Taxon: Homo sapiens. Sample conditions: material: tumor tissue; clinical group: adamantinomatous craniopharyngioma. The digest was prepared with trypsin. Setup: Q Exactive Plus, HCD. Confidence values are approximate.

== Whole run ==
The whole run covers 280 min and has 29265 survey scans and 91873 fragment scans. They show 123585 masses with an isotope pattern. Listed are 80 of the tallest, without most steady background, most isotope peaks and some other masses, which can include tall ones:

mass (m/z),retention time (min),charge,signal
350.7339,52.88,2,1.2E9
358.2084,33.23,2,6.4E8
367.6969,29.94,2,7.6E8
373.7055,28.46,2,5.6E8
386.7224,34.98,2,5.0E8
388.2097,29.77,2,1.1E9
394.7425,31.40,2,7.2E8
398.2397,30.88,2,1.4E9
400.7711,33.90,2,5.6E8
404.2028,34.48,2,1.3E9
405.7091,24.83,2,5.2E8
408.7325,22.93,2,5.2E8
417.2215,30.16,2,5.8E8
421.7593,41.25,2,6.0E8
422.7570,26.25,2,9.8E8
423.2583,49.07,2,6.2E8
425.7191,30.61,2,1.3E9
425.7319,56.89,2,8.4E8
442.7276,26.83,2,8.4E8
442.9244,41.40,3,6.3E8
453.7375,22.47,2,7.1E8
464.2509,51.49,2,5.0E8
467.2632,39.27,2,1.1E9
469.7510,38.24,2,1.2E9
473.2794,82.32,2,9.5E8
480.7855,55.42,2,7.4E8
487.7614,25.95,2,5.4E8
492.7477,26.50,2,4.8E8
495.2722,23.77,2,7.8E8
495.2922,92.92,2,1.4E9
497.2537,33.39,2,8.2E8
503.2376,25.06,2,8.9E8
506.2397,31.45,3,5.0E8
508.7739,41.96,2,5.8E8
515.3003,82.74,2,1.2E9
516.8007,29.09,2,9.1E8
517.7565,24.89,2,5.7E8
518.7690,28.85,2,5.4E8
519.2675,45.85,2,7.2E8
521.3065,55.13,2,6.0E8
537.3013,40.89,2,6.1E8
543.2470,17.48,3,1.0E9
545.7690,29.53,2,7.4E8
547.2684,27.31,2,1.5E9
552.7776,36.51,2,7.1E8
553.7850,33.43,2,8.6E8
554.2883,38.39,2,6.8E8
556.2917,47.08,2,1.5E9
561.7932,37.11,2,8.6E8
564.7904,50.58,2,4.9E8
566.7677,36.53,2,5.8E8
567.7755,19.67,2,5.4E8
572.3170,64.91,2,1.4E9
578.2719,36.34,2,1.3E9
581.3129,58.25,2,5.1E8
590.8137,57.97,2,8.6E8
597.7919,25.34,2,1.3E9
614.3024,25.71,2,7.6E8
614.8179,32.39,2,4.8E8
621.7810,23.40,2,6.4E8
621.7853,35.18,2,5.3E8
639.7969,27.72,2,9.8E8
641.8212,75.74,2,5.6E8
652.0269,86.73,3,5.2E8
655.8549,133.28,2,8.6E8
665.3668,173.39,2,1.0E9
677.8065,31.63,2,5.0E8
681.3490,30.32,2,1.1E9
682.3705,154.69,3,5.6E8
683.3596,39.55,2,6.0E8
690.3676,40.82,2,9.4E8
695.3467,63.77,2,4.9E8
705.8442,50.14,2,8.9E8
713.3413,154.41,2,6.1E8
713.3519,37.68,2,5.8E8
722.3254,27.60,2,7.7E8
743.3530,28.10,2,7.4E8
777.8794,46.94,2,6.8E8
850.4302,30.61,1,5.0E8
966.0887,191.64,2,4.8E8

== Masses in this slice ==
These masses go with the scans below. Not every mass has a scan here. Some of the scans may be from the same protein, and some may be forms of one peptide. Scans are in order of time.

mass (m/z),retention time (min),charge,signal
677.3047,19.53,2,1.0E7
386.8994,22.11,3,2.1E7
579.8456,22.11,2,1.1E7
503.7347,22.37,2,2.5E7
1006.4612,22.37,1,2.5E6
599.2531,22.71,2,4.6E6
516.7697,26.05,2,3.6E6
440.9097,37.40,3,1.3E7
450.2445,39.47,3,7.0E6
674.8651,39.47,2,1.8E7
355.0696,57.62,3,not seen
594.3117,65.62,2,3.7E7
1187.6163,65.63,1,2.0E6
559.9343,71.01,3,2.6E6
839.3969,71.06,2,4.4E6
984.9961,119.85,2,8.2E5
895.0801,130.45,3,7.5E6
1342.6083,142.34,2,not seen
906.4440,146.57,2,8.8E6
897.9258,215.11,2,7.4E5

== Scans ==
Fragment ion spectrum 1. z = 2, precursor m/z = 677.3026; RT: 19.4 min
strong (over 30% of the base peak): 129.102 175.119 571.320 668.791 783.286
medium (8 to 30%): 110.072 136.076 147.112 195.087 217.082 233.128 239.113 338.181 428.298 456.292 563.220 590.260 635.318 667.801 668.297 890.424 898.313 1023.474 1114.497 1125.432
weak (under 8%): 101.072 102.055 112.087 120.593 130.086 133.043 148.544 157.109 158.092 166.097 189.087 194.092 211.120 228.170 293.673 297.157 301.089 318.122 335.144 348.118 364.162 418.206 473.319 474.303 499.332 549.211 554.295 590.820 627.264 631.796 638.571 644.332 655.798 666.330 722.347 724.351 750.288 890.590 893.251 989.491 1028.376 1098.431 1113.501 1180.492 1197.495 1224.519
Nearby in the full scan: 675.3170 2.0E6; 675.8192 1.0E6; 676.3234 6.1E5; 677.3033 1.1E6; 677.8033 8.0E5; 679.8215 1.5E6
Matches: {"RVSIN(deam)GC(cam)GSSC(cam)R": "very high"}
From: Keratin, type II cytoskeletal 75 (KRT75, O95678) (or a close relative)
Annotated peaks: 175.119 y1 | 783.286 y7 | 898.313 y8 | 1098.431 y10 | 1197.495 y11 | 456.292 b4 | 571.320 b5 | 157.109 y1-H2O | 158.092 y1-NH3 | 318.122 y2-NH3 | 549.211 y5-NH3 | 554.295 b5-NH3 | 428.298 a4 | 668.297 p-H2O²⁺ | 668.791 p-NH3²⁺ | 112.087 imm(R-NH3) | 133.043 imm(C(cam))

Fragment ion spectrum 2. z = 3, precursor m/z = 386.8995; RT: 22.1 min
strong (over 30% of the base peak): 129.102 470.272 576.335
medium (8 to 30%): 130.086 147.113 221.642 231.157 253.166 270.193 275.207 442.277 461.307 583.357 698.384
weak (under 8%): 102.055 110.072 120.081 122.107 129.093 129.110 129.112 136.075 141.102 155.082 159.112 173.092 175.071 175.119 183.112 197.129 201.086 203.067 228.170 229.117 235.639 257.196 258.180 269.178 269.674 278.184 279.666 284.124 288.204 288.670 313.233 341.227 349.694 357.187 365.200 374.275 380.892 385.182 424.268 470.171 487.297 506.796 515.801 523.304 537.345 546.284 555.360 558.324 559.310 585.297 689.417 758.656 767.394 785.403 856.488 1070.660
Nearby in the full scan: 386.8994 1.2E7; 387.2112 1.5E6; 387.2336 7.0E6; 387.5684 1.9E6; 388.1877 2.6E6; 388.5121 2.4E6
Matches: {"LRAEIDSVKK": "very high"}
From: Keratin, type II cytoskeletal 75 (KRT75, O95678) (or a close relative)
Annotated peaks: 147.113 y1 | 275.207 y2 | 374.275 y3 | 461.307 y4 | 231.157 y4²⁺ | 576.335 y5 | 288.670 y5²⁺ | 689.417 y6 | 523.304 y9²⁺ | 270.193 b2 | 341.227 b3 | 470.272 b4 | 235.639 b4²⁺ | 583.357 b5 | 698.384 b6 | 349.694 b6²⁺ | 506.796 b9²⁺ | 129.102 y1-H2O | 130.086 y1-NH3 | 257.196 y2-H2O | 258.180 y2-NH3 | 558.324 y5-H2O | 559.310 y5-NH3 | 279.666 y5-H2O²⁺ | 253.166 b2-NH3 | 313.233 a3 | 442.277 a4 | 555.360 a5 | 380.892 p-H2O³⁺ | 173.092 AE-CO internal | 175.071 DS-CO internal | 201.086 AE internal | 203.067 DS internal | 228.170 VK internal | 229.117 ID internal | 357.187 RAE internal | 102.055 imm(E) | 129.112 imm(R)

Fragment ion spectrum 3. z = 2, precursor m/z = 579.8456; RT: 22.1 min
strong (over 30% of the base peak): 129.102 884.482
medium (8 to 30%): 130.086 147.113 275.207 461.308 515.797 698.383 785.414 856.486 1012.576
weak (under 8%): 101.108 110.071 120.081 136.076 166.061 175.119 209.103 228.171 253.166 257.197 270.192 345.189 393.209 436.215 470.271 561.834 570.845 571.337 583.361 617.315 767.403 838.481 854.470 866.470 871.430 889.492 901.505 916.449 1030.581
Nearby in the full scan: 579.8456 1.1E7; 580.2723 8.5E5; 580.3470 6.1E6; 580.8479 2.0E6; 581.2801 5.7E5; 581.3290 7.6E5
Same neutral mass as scan 2, in a different charge state and at about the same time. The peaks in common include scan 2's b2, b4, b5, b6, y1, y2 and y4.
Matches: {"LRAEIDSVKK": "very high"}
From: Keratin, type II cytoskeletal 75 (KRT75, O95678) (or a close relative)
Annotated peaks: 147.113 y1 | 275.207 y2 | 461.308 y4 | 889.492 y8 | 270.192 b2 | 470.271 b4 | 583.361 b5 | 698.383 b6 | 785.414 b7 | 393.209 b7²⁺ | 884.482 b8 | 1012.576 b9 | 129.102 y1-H2O | 130.086 y1-NH3 | 257.197 y2-H2O | 253.166 b2-NH3 | 767.403 b7-H2O | 866.470 b8-H2O | 856.486 a8 | 570.845 p-H2O²⁺ | 571.337 p-NH3²⁺ | 228.171 VK internal | 101.108 imm(K)

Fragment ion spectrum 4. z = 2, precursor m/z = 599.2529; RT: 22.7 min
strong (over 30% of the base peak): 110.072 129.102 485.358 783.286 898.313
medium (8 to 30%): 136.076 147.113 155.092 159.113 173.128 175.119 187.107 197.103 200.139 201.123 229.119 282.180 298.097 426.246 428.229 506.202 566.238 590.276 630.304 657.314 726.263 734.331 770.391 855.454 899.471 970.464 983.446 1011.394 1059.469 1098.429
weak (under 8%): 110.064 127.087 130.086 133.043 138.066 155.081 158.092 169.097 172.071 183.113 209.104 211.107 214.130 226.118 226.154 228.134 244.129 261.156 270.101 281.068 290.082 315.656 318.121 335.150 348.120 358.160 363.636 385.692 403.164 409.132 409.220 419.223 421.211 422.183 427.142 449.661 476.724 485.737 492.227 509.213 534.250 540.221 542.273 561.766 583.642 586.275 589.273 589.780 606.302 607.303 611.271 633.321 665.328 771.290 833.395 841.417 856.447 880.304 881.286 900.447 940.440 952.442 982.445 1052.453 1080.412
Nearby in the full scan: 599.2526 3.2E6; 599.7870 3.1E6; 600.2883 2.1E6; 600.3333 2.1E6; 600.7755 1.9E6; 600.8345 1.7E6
Against scan 1, this peptide measures about 156.10 Da lighter. Recurring here: that scan's y1, y7, y8 and y10.
Matches: {"VSIN(deam)GC(cam)GSSC(cam)R": "very high"}
From: Keratin, type II cytoskeletal 75 (KRT75, O95678) (or a close relative)
Annotated peaks: 175.119 y1 | 335.150 y2 | 422.183 y3 | 509.213 y4 | 566.238 y5 | 726.263 y6 | 363.636 y6²⁺ | 783.286 y7 | 898.313 y8 | 449.661 y8²⁺ | 1011.394 y9 | 506.202 y9²⁺ | 1098.429 y10 | 187.107 b2 | 158.092 y1-NH3 | 318.121 y2-NH3 | 880.304 y8-H2O | 881.286 y8-NH3 | 1080.412 y10-H2O | 169.097 b2-H2O | 282.180 b3-H2O | 159.113 a2 | 133.043 imm(C(cam))

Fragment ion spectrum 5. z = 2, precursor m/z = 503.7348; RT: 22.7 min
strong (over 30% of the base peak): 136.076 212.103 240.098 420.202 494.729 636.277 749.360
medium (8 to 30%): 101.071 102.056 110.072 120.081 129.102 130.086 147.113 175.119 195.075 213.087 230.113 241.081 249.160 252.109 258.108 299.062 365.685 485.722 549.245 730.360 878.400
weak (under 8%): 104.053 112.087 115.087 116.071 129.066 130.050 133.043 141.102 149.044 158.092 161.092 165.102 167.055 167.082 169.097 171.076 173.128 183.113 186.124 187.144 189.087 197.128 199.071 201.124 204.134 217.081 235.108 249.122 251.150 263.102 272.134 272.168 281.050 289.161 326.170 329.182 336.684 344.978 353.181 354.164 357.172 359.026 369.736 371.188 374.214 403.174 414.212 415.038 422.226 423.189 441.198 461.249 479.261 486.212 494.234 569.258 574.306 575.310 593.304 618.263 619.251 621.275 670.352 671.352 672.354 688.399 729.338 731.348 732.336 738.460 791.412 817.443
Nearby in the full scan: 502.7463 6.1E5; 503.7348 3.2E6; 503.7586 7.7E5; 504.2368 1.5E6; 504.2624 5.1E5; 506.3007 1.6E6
Matches: {"QEISEMNR": "very high"}
From: Keratin, type II cytoskeletal 75 (KRT75, O95678) (or a close relative)
Annotated peaks: 175.119 y1 | 289.161 y2 | 420.202 y3 | 549.245 y4 | 636.277 y5 | 749.360 y6 | 878.400 y7 | 258.108 b2 | 371.188 b3 | 158.092 y1-NH3 | 272.134 y2-NH3 | 403.174 y3-NH3 | 618.263 y5-H2O | 619.251 y5-NH3 | 731.348 y6-H2O | 732.336 y6-NH3 | 240.098 b2-H2O | 241.081 b2-NH3 | 353.181 b3-H2O | 354.164 b3-NH3 | 441.198 b4-NH3 | 569.258 b5-H2O | 101.071 a1 | 230.113 a2 | 494.729 p-H2O²⁺ | 173.128 IS-CO internal | 183.113 IS-H2O internal | 189.087 SE-CO internal | 199.071 SE-H2O internal | 201.124 IS internal | 217.081 SE internal | 102.056 imm(E) | 104.053 imm(M) | 112.087 imm(R-NH3)

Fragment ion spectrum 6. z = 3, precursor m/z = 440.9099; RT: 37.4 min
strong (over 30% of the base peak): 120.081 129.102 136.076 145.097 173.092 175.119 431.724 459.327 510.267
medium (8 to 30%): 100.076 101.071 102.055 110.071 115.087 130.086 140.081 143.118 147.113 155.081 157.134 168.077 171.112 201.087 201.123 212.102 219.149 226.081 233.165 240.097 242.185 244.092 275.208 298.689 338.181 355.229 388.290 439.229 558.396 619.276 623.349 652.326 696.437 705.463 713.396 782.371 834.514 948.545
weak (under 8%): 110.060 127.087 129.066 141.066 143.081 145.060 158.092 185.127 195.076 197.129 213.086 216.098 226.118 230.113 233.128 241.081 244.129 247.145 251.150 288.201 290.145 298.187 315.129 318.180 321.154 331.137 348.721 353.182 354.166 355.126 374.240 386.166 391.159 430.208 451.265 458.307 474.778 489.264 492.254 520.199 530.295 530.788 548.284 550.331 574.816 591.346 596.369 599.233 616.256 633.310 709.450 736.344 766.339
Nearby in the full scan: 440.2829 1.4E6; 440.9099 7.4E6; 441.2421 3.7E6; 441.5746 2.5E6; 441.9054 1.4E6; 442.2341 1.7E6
Matches: {"TAAENEFVALKK": "low", "ATAENEFVALKK": "low"}
Another sequence also explains some of the peaks.
From: Keratin, type II cytoskeletal 75 (KRT75, O95678) (or a close relative), if the peptide is right
Annotated peaks (first sequence): 147.113 y1 | 275.208 y2 | 388.290 y3 | 459.327 y4 | 558.396 y5 | 705.463 y6 | 834.514 y7 | 948.545 y8 | 474.778 y8²⁺ | 574.816 y10²⁺ | 173.092 b2 | 244.129 b3 | 616.256 b6 | 129.102 y1-H2O | 130.086 y1-NH3 | 530.295 y9-H2O²⁺ | 530.788 y9-NH3²⁺ | 155.081 b2-H2O | 226.118 b3-H2O | 599.233 b6-NH3 | 145.097 a2 | 315.129 AEN internal | 318.180 FVA internal | 386.166 AAEN internal | 391.159 NEF internal | 520.199 ENEF internal | 102.055 imm(E) | 120.081 imm(F)

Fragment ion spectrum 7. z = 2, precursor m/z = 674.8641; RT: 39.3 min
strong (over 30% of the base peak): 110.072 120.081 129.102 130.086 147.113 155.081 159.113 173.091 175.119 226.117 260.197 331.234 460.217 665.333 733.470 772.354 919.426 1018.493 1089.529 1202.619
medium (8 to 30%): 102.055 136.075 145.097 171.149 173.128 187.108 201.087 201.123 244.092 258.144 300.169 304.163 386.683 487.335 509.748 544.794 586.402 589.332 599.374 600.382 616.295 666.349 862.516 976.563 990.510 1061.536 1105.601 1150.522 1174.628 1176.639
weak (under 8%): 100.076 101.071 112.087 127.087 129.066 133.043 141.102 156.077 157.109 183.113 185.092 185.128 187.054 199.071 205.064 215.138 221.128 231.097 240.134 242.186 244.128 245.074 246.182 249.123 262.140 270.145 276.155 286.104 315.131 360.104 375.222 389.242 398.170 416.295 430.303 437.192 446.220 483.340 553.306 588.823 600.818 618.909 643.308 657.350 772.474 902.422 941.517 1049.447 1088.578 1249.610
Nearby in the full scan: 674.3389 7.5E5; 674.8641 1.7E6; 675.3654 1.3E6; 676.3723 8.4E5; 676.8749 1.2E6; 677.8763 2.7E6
Matches: {"RTAAENEFVALK": "very high"}
From: Keratin, type II cytoskeletal 75 (KRT75, O95678) (or a close relative)
Annotated peaks: 147.113 y1 | 260.197 y2 | 331.234 y3 | 430.303 y4 | 643.308 b6 | 772.354 b7 | 386.683 b7²⁺ | 919.426 b8 | 460.217 b8²⁺ | 1018.493 b9 | 509.748 b9²⁺ | 1089.529 b10 | 1202.619 b11 | 129.102 y1-H2O | 130.086 y1-NH3 | 242.186 y2-H2O | 1061.536 a10 | 1174.628 a11 | 666.349 p-NH3²⁺ | 226.117 TAA-H2O internal | 244.128 TAA internal | 315.131 AEN internal | 102.055 imm(E) | 112.087 imm(R-NH3) | 120.081 imm(F)

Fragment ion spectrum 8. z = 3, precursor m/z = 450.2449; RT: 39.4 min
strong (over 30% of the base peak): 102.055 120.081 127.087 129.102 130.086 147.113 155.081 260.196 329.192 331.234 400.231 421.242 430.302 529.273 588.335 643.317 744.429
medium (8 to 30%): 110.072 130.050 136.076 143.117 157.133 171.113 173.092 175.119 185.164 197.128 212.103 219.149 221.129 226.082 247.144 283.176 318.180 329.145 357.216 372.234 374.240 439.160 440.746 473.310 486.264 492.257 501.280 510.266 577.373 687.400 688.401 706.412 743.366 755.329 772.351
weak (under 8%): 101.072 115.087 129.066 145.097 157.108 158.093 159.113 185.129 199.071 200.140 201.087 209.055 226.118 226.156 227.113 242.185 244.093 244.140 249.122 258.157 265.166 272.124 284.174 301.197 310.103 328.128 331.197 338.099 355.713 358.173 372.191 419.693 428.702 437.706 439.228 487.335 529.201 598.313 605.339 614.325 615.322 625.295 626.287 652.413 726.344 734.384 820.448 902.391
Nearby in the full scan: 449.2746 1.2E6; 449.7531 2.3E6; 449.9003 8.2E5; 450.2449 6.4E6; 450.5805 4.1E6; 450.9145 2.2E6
The same neutral mass as scan 7, at another charge and at about the same time. Recurring here: that scan's b6, b7, y1, y2, y3 and y4.
Matches: {"RTAAENEFVALK": "very high"}
From: Keratin, type II cytoskeletal 75 (KRT75, O95678) (or a close relative)
Annotated peaks: 147.113 y1 | 260.196 y2 | 331.234 y3 | 430.302 y4 | 577.373 y5 | 706.412 y6 | 820.448 y7 | 258.157 b2 | 329.192 b3 | 400.231 b4 | 529.273 b5 | 643.317 b6 | 772.351 b7 | 129.102 y1-H2O | 130.086 y1-NH3 | 242.185 y2-H2O | 688.401 y6-H2O | 626.287 b6-NH3 | 755.329 b7-NH3 | 902.391 b8-NH3 | 301.197 a3 | 372.234 a4 | 501.280 a5 | 615.322 a6 | 272.124 AAE internal | 318.180 FVA internal | 102.055 imm(E) | 120.081 imm(F)
Probable second peptide in the scan: GPGVDVNLK, charge 2, m/z 449.75; its peaks: 155.081 b2 | 212.103 b3 | 374.240 y3 | 473.310 y4 | 588.335 y5 | 687.400 y6 | 744.429 y7

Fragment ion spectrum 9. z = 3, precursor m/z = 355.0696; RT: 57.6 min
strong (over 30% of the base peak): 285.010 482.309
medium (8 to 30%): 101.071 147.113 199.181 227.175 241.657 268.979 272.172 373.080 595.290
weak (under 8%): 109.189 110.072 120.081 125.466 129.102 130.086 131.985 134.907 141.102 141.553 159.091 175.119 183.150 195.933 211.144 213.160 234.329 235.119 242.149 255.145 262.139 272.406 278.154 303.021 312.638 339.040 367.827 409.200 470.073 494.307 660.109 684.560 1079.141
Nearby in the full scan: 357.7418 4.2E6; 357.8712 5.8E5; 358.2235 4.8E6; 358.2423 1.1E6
Matches: unknown

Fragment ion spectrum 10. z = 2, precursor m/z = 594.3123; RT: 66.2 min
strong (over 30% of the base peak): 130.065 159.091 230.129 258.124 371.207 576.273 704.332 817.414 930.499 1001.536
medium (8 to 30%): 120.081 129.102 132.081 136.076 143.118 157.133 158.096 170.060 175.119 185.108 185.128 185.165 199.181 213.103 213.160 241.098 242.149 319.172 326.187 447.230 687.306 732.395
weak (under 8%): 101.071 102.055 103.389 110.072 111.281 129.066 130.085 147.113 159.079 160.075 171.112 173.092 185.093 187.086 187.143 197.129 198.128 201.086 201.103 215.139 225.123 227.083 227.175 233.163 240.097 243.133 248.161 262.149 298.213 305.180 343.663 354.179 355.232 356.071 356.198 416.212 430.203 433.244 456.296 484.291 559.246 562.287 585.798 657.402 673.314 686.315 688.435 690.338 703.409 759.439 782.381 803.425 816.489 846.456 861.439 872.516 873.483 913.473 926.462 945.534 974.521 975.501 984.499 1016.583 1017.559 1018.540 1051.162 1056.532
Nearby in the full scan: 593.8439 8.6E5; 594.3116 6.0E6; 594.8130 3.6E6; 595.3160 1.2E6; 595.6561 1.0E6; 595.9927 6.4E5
Matches: {"WALLQEQGSR": "very high"}
From: Keratin, type II cytoskeletal 75 (KRT75, O95678) (or a close relative)
Annotated peaks: 175.119 y1 | 262.149 y2 | 319.172 y3 | 447.230 y4 | 576.273 y5 | 704.332 y6 | 817.414 y7 | 930.499 y8 | 1001.536 y9 | 258.124 b2 | 371.207 b3 | 484.291 b4 | 430.203 y4-NH3 | 559.246 y5-NH3 | 686.315 y6-H2O | 687.306 y6-NH3 | 343.663 y6-H2O²⁺ | 913.473 y8-NH3 | 230.129 a2 | 456.296 a4 | 585.798 p-NH3²⁺ | 157.133 AL-CO internal | 185.128 AL internal | 199.181 LL-CO internal | 227.175 LL internal | 242.149 LQ internal | 298.213 ALL internal | 355.232 LLQ internal | 101.071 imm(Q) | 102.055 imm(E) | 159.091 imm(W)

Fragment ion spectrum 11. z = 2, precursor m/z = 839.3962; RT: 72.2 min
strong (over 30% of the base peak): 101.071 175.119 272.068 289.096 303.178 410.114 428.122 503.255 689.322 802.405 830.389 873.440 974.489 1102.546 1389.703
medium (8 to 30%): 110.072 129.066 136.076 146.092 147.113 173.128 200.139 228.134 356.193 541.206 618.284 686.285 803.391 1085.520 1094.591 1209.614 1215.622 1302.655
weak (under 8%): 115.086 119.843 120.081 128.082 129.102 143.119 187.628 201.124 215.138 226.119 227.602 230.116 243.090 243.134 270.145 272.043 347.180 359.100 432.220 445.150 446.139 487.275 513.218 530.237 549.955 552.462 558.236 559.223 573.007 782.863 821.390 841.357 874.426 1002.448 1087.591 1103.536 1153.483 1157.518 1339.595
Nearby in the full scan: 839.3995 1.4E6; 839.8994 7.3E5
Matches: {"QC(cam)SSLQTAIADAEQR": "very high"}
From: Keratin, type II cytoskeletal 75 (KRT75, O95678) (or a close relative)
Annotated peaks: 175.119 y1 | 303.178 y2 | 432.220 y3 | 503.255 y4 | 618.284 y5 | 689.322 y6 | 802.405 y7 | 873.440 y8 | 974.489 y9 | 1102.546 y10 | 1215.622 y11 | 1302.655 y12 | 1389.703 y13 | 289.096 b2 | 1085.520 y10-NH3 | 272.068 b2-NH3 | 359.100 b3-NH3 | 445.150 b4-H2O | 446.139 b4-NH3 | 558.236 b5-H2O | 559.223 b5-NH3 | 686.285 b6-H2O | 1157.518 b11-H2O | 101.071 a1 | 830.389 p-H2O²⁺ | 173.128 SL-CO internal | 201.124 SL internal

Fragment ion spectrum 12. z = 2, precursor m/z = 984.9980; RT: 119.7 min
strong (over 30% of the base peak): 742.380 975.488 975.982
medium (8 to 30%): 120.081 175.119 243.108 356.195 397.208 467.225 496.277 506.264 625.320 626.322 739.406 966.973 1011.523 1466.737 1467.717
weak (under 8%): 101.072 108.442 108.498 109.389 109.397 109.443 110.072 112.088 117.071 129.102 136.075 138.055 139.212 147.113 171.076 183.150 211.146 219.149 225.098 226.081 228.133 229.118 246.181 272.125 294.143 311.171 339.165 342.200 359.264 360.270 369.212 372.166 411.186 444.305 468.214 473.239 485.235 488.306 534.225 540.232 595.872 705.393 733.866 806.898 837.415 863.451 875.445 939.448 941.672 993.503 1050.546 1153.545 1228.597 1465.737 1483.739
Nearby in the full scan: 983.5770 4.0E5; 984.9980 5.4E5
Matches: {"QNLEPLFDSYTSELRR at M+1": "high"}
From: Keratin, type II cytoskeletal 75 (KRT75, O95678) (or a close relative)
Annotated peaks: 175.119 y1 | 444.305 y3 | 1011.523 y8 | 506.264 y8²⁺ | 742.380 y12²⁺ | 806.898 y13²⁺ | 863.451 y14²⁺ | 243.108 b2 | 356.195 b3 | 485.235 b4 | 993.503 y8-H2O | 1465.737 y12-H2O | 1466.737 y12-NH3 | 733.866 y12-NH3²⁺ | 225.098 b2-H2O | 226.081 b2-NH3 | 339.165 b3-NH3 | 467.225 b4-H2O | 939.448 b8-H2O | 101.072 a1 | 975.488 p-H2O²⁺ | 975.982 p-NH3²⁺ | 183.150 PL-CO internal | 211.146 PL internal | 228.133 NL internal | 473.239 PLFD internal | 112.088 imm(R-NH3) | 120.081 imm(F) | 136.075 imm(Y)

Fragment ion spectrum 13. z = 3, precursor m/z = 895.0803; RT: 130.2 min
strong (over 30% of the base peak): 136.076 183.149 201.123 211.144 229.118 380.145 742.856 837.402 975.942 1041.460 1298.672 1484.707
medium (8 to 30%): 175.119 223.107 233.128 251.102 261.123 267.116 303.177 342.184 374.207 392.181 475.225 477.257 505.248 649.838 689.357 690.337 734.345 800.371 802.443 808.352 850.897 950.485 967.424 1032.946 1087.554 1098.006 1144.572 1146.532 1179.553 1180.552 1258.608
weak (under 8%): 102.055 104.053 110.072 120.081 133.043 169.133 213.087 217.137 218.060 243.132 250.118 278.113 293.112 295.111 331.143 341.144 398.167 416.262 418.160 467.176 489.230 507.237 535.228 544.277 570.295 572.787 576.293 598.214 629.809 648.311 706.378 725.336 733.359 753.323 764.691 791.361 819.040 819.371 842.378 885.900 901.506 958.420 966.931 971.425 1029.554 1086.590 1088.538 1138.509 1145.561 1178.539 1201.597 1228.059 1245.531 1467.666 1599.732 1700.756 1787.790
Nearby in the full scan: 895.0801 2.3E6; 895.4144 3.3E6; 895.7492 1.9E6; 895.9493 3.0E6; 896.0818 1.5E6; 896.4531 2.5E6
Matches: {"VEYPIMYSTDPENGHIFNC(cam)IQR": "very high"}
From: Glutathione S-transferase 3, mitochondrial (MGST3, O14880)
Annotated peaks: 175.119 y1 | 303.177 y2 | 416.262 y3 | 576.293 y4 | 690.337 y5 | 837.402 y6 | 950.485 y7 | 1087.554 y8 | 544.277 y8²⁺ | 1144.572 y9 | 572.787 y9²⁺ | 1258.608 y10 | 629.809 y10²⁺ | 1484.707 y12 | 742.856 y12²⁺ | 1599.732 y13 | 800.371 y13²⁺ | 850.897 y14²⁺ | 975.942 y16²⁺ | 1041.460 y17²⁺ | 1098.006 y18²⁺ | 1146.532 y19²⁺ | 764.691 y19³⁺ | 1228.059 y20²⁺ | 819.040 y20³⁺ | 229.118 b2 | 392.181 b3 | 489.230 b4 | 733.359 b6 | 1467.666 y12-NH3 | 734.345 y12-NH3²⁺ | 791.361 y13-H2O²⁺ | 842.378 y14-NH3²⁺ | 885.900 y15-NH3²⁺ | 966.931 y16-H2O²⁺ | 967.424 y16-NH3²⁺ | 1032.946 y17-NH3²⁺ | 201.123 a2 | 183.149 PI-CO internal | 211.144 PI internal | 213.087 DP internal | 223.107 YS-CO internal | 233.128 YP-CO internal | 251.102 YS internal | 261.123 YP internal | 267.116 MY-CO internal | 293.112 EY internal | 295.111 MY internal | 341.144 PEN internal | 342.184 PIM internal | 374.207 YPI internal | 398.167 PENG internal | 467.176 YSTD internal | 505.248 YPIM internal | 535.228 PENGH internal | 648.311 PENGHI internal | 102.055 imm(E) | 104.053 imm(M) | 110.072 imm(H) | 120.081 imm(F) | 133.043 imm(C(cam)) | 136.076 imm(Y) | 819.371 y20³⁺ 13C

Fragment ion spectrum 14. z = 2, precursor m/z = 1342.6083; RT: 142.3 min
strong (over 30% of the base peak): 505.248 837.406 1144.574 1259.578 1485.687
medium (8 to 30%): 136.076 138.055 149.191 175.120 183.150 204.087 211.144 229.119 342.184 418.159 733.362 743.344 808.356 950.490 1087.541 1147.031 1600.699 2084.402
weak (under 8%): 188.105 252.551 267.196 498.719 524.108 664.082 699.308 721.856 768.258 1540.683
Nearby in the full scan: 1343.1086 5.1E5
Relative to scan 13, this peptide measures about 0.98 Da heavier. The peaks in common include scan 13's b2, b6, y1, y6, y7, y8 and y9. Moved by the same mass, divided by the ion's charge: scan 13's y10 to 1259.578, y12 to 1485.687, y12²⁺ to 743.344, y13 to 1600.699, y19²⁺ to 1147.031.
Matches: {"VEYPIMYSTDPEN(deam)GHIFNC(cam)IQR": "very high"}
From: Glutathione S-transferase 3, mitochondrial (MGST3, O14880)
Annotated peaks: 175.120 y1 | 837.406 y6 | 950.490 y7 | 1087.541 y8 | 1144.574 y9 | 1259.578 y10 | 1485.687 y12 | 743.344 y12²⁺ | 1600.699 y13 | 1147.031 y19²⁺ | 229.119 b2 | 733.362 b6 | 183.150 PI-CO internal | 211.144 PI internal | 342.184 PIM internal | 505.248 YPIM internal | 136.076 imm(Y)

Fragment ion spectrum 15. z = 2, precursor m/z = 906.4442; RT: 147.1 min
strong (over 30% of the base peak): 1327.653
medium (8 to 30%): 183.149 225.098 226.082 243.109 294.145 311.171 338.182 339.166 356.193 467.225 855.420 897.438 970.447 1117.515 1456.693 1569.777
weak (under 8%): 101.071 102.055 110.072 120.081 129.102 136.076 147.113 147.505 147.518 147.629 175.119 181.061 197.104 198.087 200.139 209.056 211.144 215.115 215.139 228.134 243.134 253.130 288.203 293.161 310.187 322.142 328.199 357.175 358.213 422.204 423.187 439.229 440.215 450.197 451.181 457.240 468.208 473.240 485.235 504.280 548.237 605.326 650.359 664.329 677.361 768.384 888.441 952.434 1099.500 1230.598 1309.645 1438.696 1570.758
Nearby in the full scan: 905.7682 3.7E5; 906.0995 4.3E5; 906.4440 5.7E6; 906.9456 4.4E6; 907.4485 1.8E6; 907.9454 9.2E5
Matches: {"QNLEPLFDSYTSELR": "very high"}
From: Keratin, type II cytoskeletal 75 (KRT75, O95678) (or a close relative)
Annotated peaks: 175.119 y1 | 288.203 y2 | 504.280 y4 | 605.326 y5 | 768.384 y6 | 855.420 y7 | 970.447 y8 | 1117.515 y9 | 1230.598 y10 | 1327.653 y11 | 664.329 y11²⁺ | 1456.693 y12 | 1569.777 y13 | 243.109 b2 | 356.193 b3 | 485.235 b4 | 952.434 y8-H2O | 1099.500 y9-H2O | 1309.645 y11-H2O | 1438.696 y12-H2O | 225.098 b2-H2O | 226.082 b2-NH3 | 338.182 b3-H2O | 339.166 b3-NH3 | 467.225 b4-H2O | 468.208 b4-NH3 | 677.361 b6-H2O | 101.071 a1 | 215.115 a2 | 328.199 a3 | 457.240 a4 | 897.438 p-H2O²⁺ | 183.149 PL-CO internal | 200.139 NL-CO internal | 211.144 PL internal | 215.139 LE-CO internal | 228.134 NL internal | 243.134 LE internal | 357.175 NLE internal | 358.213 PLF internal | 473.240 PLFD internal | 102.055 imm(E) | 120.081 imm(F) | 136.076 imm(Y)

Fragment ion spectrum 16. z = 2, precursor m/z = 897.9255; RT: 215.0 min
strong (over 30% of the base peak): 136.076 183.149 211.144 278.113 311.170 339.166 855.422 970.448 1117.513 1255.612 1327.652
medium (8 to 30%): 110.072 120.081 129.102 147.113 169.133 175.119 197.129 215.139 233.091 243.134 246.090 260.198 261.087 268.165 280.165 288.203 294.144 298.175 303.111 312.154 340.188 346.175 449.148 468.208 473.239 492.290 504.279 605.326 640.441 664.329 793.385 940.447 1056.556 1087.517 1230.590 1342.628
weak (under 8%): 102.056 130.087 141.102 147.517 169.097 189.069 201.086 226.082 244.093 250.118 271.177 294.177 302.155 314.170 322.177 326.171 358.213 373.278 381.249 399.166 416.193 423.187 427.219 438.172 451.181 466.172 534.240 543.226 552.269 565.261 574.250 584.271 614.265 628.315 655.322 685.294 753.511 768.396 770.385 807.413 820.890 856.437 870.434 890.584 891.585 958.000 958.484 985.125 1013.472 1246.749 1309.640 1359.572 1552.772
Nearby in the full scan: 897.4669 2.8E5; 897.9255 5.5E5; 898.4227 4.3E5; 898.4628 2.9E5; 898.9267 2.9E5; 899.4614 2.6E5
Against scan 15, the neutral mass is about 17.04 Da lighter. Recurring here: that scan's y5, y6, y7, y8, y9, y10, y11 and y11²⁺. Shifted by that mass: that scan's b4 to 468.208.
Matches: {"(pyro)-QNLEPLFDSYTSELR": "high"}
From: Keratin, type II cytoskeletal 75 (KRT75, O95678) (or a close relative)
Annotated peaks: 175.119 y1 | 288.203 y2 | 504.279 y4 | 605.326 y5 | 768.396 y6 | 855.422 y7 | 970.448 y8 | 1117.513 y9 | 1230.590 y10 | 1327.652 y11 | 664.329 y11²⁺ | 226.082 b2 | 339.166 b3 | 468.208 b4 | 565.261 b5 | 940.447 b8 | 271.177 y2-NH3 | 1309.640 y11-H2O | 655.322 y11-H2O²⁺ | 451.181 b4-NH3 | 311.170 a3 | 183.149 PL-CO internal | 211.144 PL internal | 215.139 LE-CO internal | 243.134 LE internal | 322.177 LEP-H2O internal | 340.188 LEP internal | 358.213 PLF internal | 473.239 PLFD internal | 102.056 imm(E) | 120.081 imm(F) | 136.076 imm(Y)

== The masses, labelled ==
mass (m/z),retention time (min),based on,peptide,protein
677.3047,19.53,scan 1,RVSIN(deam)GC(cam)GSSC(cam)R,KRT75 (or a close relative)
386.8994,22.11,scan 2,LRAEIDSVKK,KRT75 (or a close relative)
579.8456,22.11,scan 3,LRAEIDSVKK,KRT75 (or a close relative)
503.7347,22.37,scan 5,QEISEMNR,KRT75 (or a close relative)
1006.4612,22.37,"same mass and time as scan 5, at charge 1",QEISEMNR,KRT75 (or a close relative)
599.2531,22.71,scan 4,VSIN(deam)GC(cam)GSSC(cam)R,KRT75 (or a close relative)
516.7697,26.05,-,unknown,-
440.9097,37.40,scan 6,TAAENEFVALKK (uncertain),"KRT75 (or a close relative), if the peptide is right"
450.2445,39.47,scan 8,RTAAENEFVALK,KRT75 (or a close relative)
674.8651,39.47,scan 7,RTAAENEFVALK,KRT75 (or a close relative)
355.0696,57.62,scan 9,unknown,-
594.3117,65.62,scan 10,WALLQEQGSR,KRT75 (or a close relative)
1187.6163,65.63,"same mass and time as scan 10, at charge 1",WALLQEQGSR,KRT75 (or a close relative)
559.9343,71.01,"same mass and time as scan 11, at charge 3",QC(cam)SSLQTAIADAEQR,KRT75 (or a close relative)
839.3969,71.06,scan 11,QC(cam)SSLQTAIADAEQR,KRT75 (or a close relative)
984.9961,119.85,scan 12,QNLEPLFDSYTSELRR at M+1,KRT75 (or a close relative)
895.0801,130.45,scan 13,VEYPIMYSTDPENGHIFNC(cam)IQR,MGST3
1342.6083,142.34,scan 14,VEYPIMYSTDPEN(deam)GHIFNC(cam)IQR,MGST3
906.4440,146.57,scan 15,QNLEPLFDSYTSELR,KRT75 (or a close relative)
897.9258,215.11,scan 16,(pyro)-QNLEPLFDSYTSELR,KRT75 (or a close relative)

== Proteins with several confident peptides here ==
- Scans 1, 2, 3, 4, 5, 7, 8, 10, 11, 12, 15 and 16: 9 peptides of Keratin, type II cytoskeletal 75 (KRT75, O95678). These scans cover residues 70-81, 181-190, 194-209, 246-257, 365-372 and 377-401 of its 551 residues. Scan 6 may belong here too.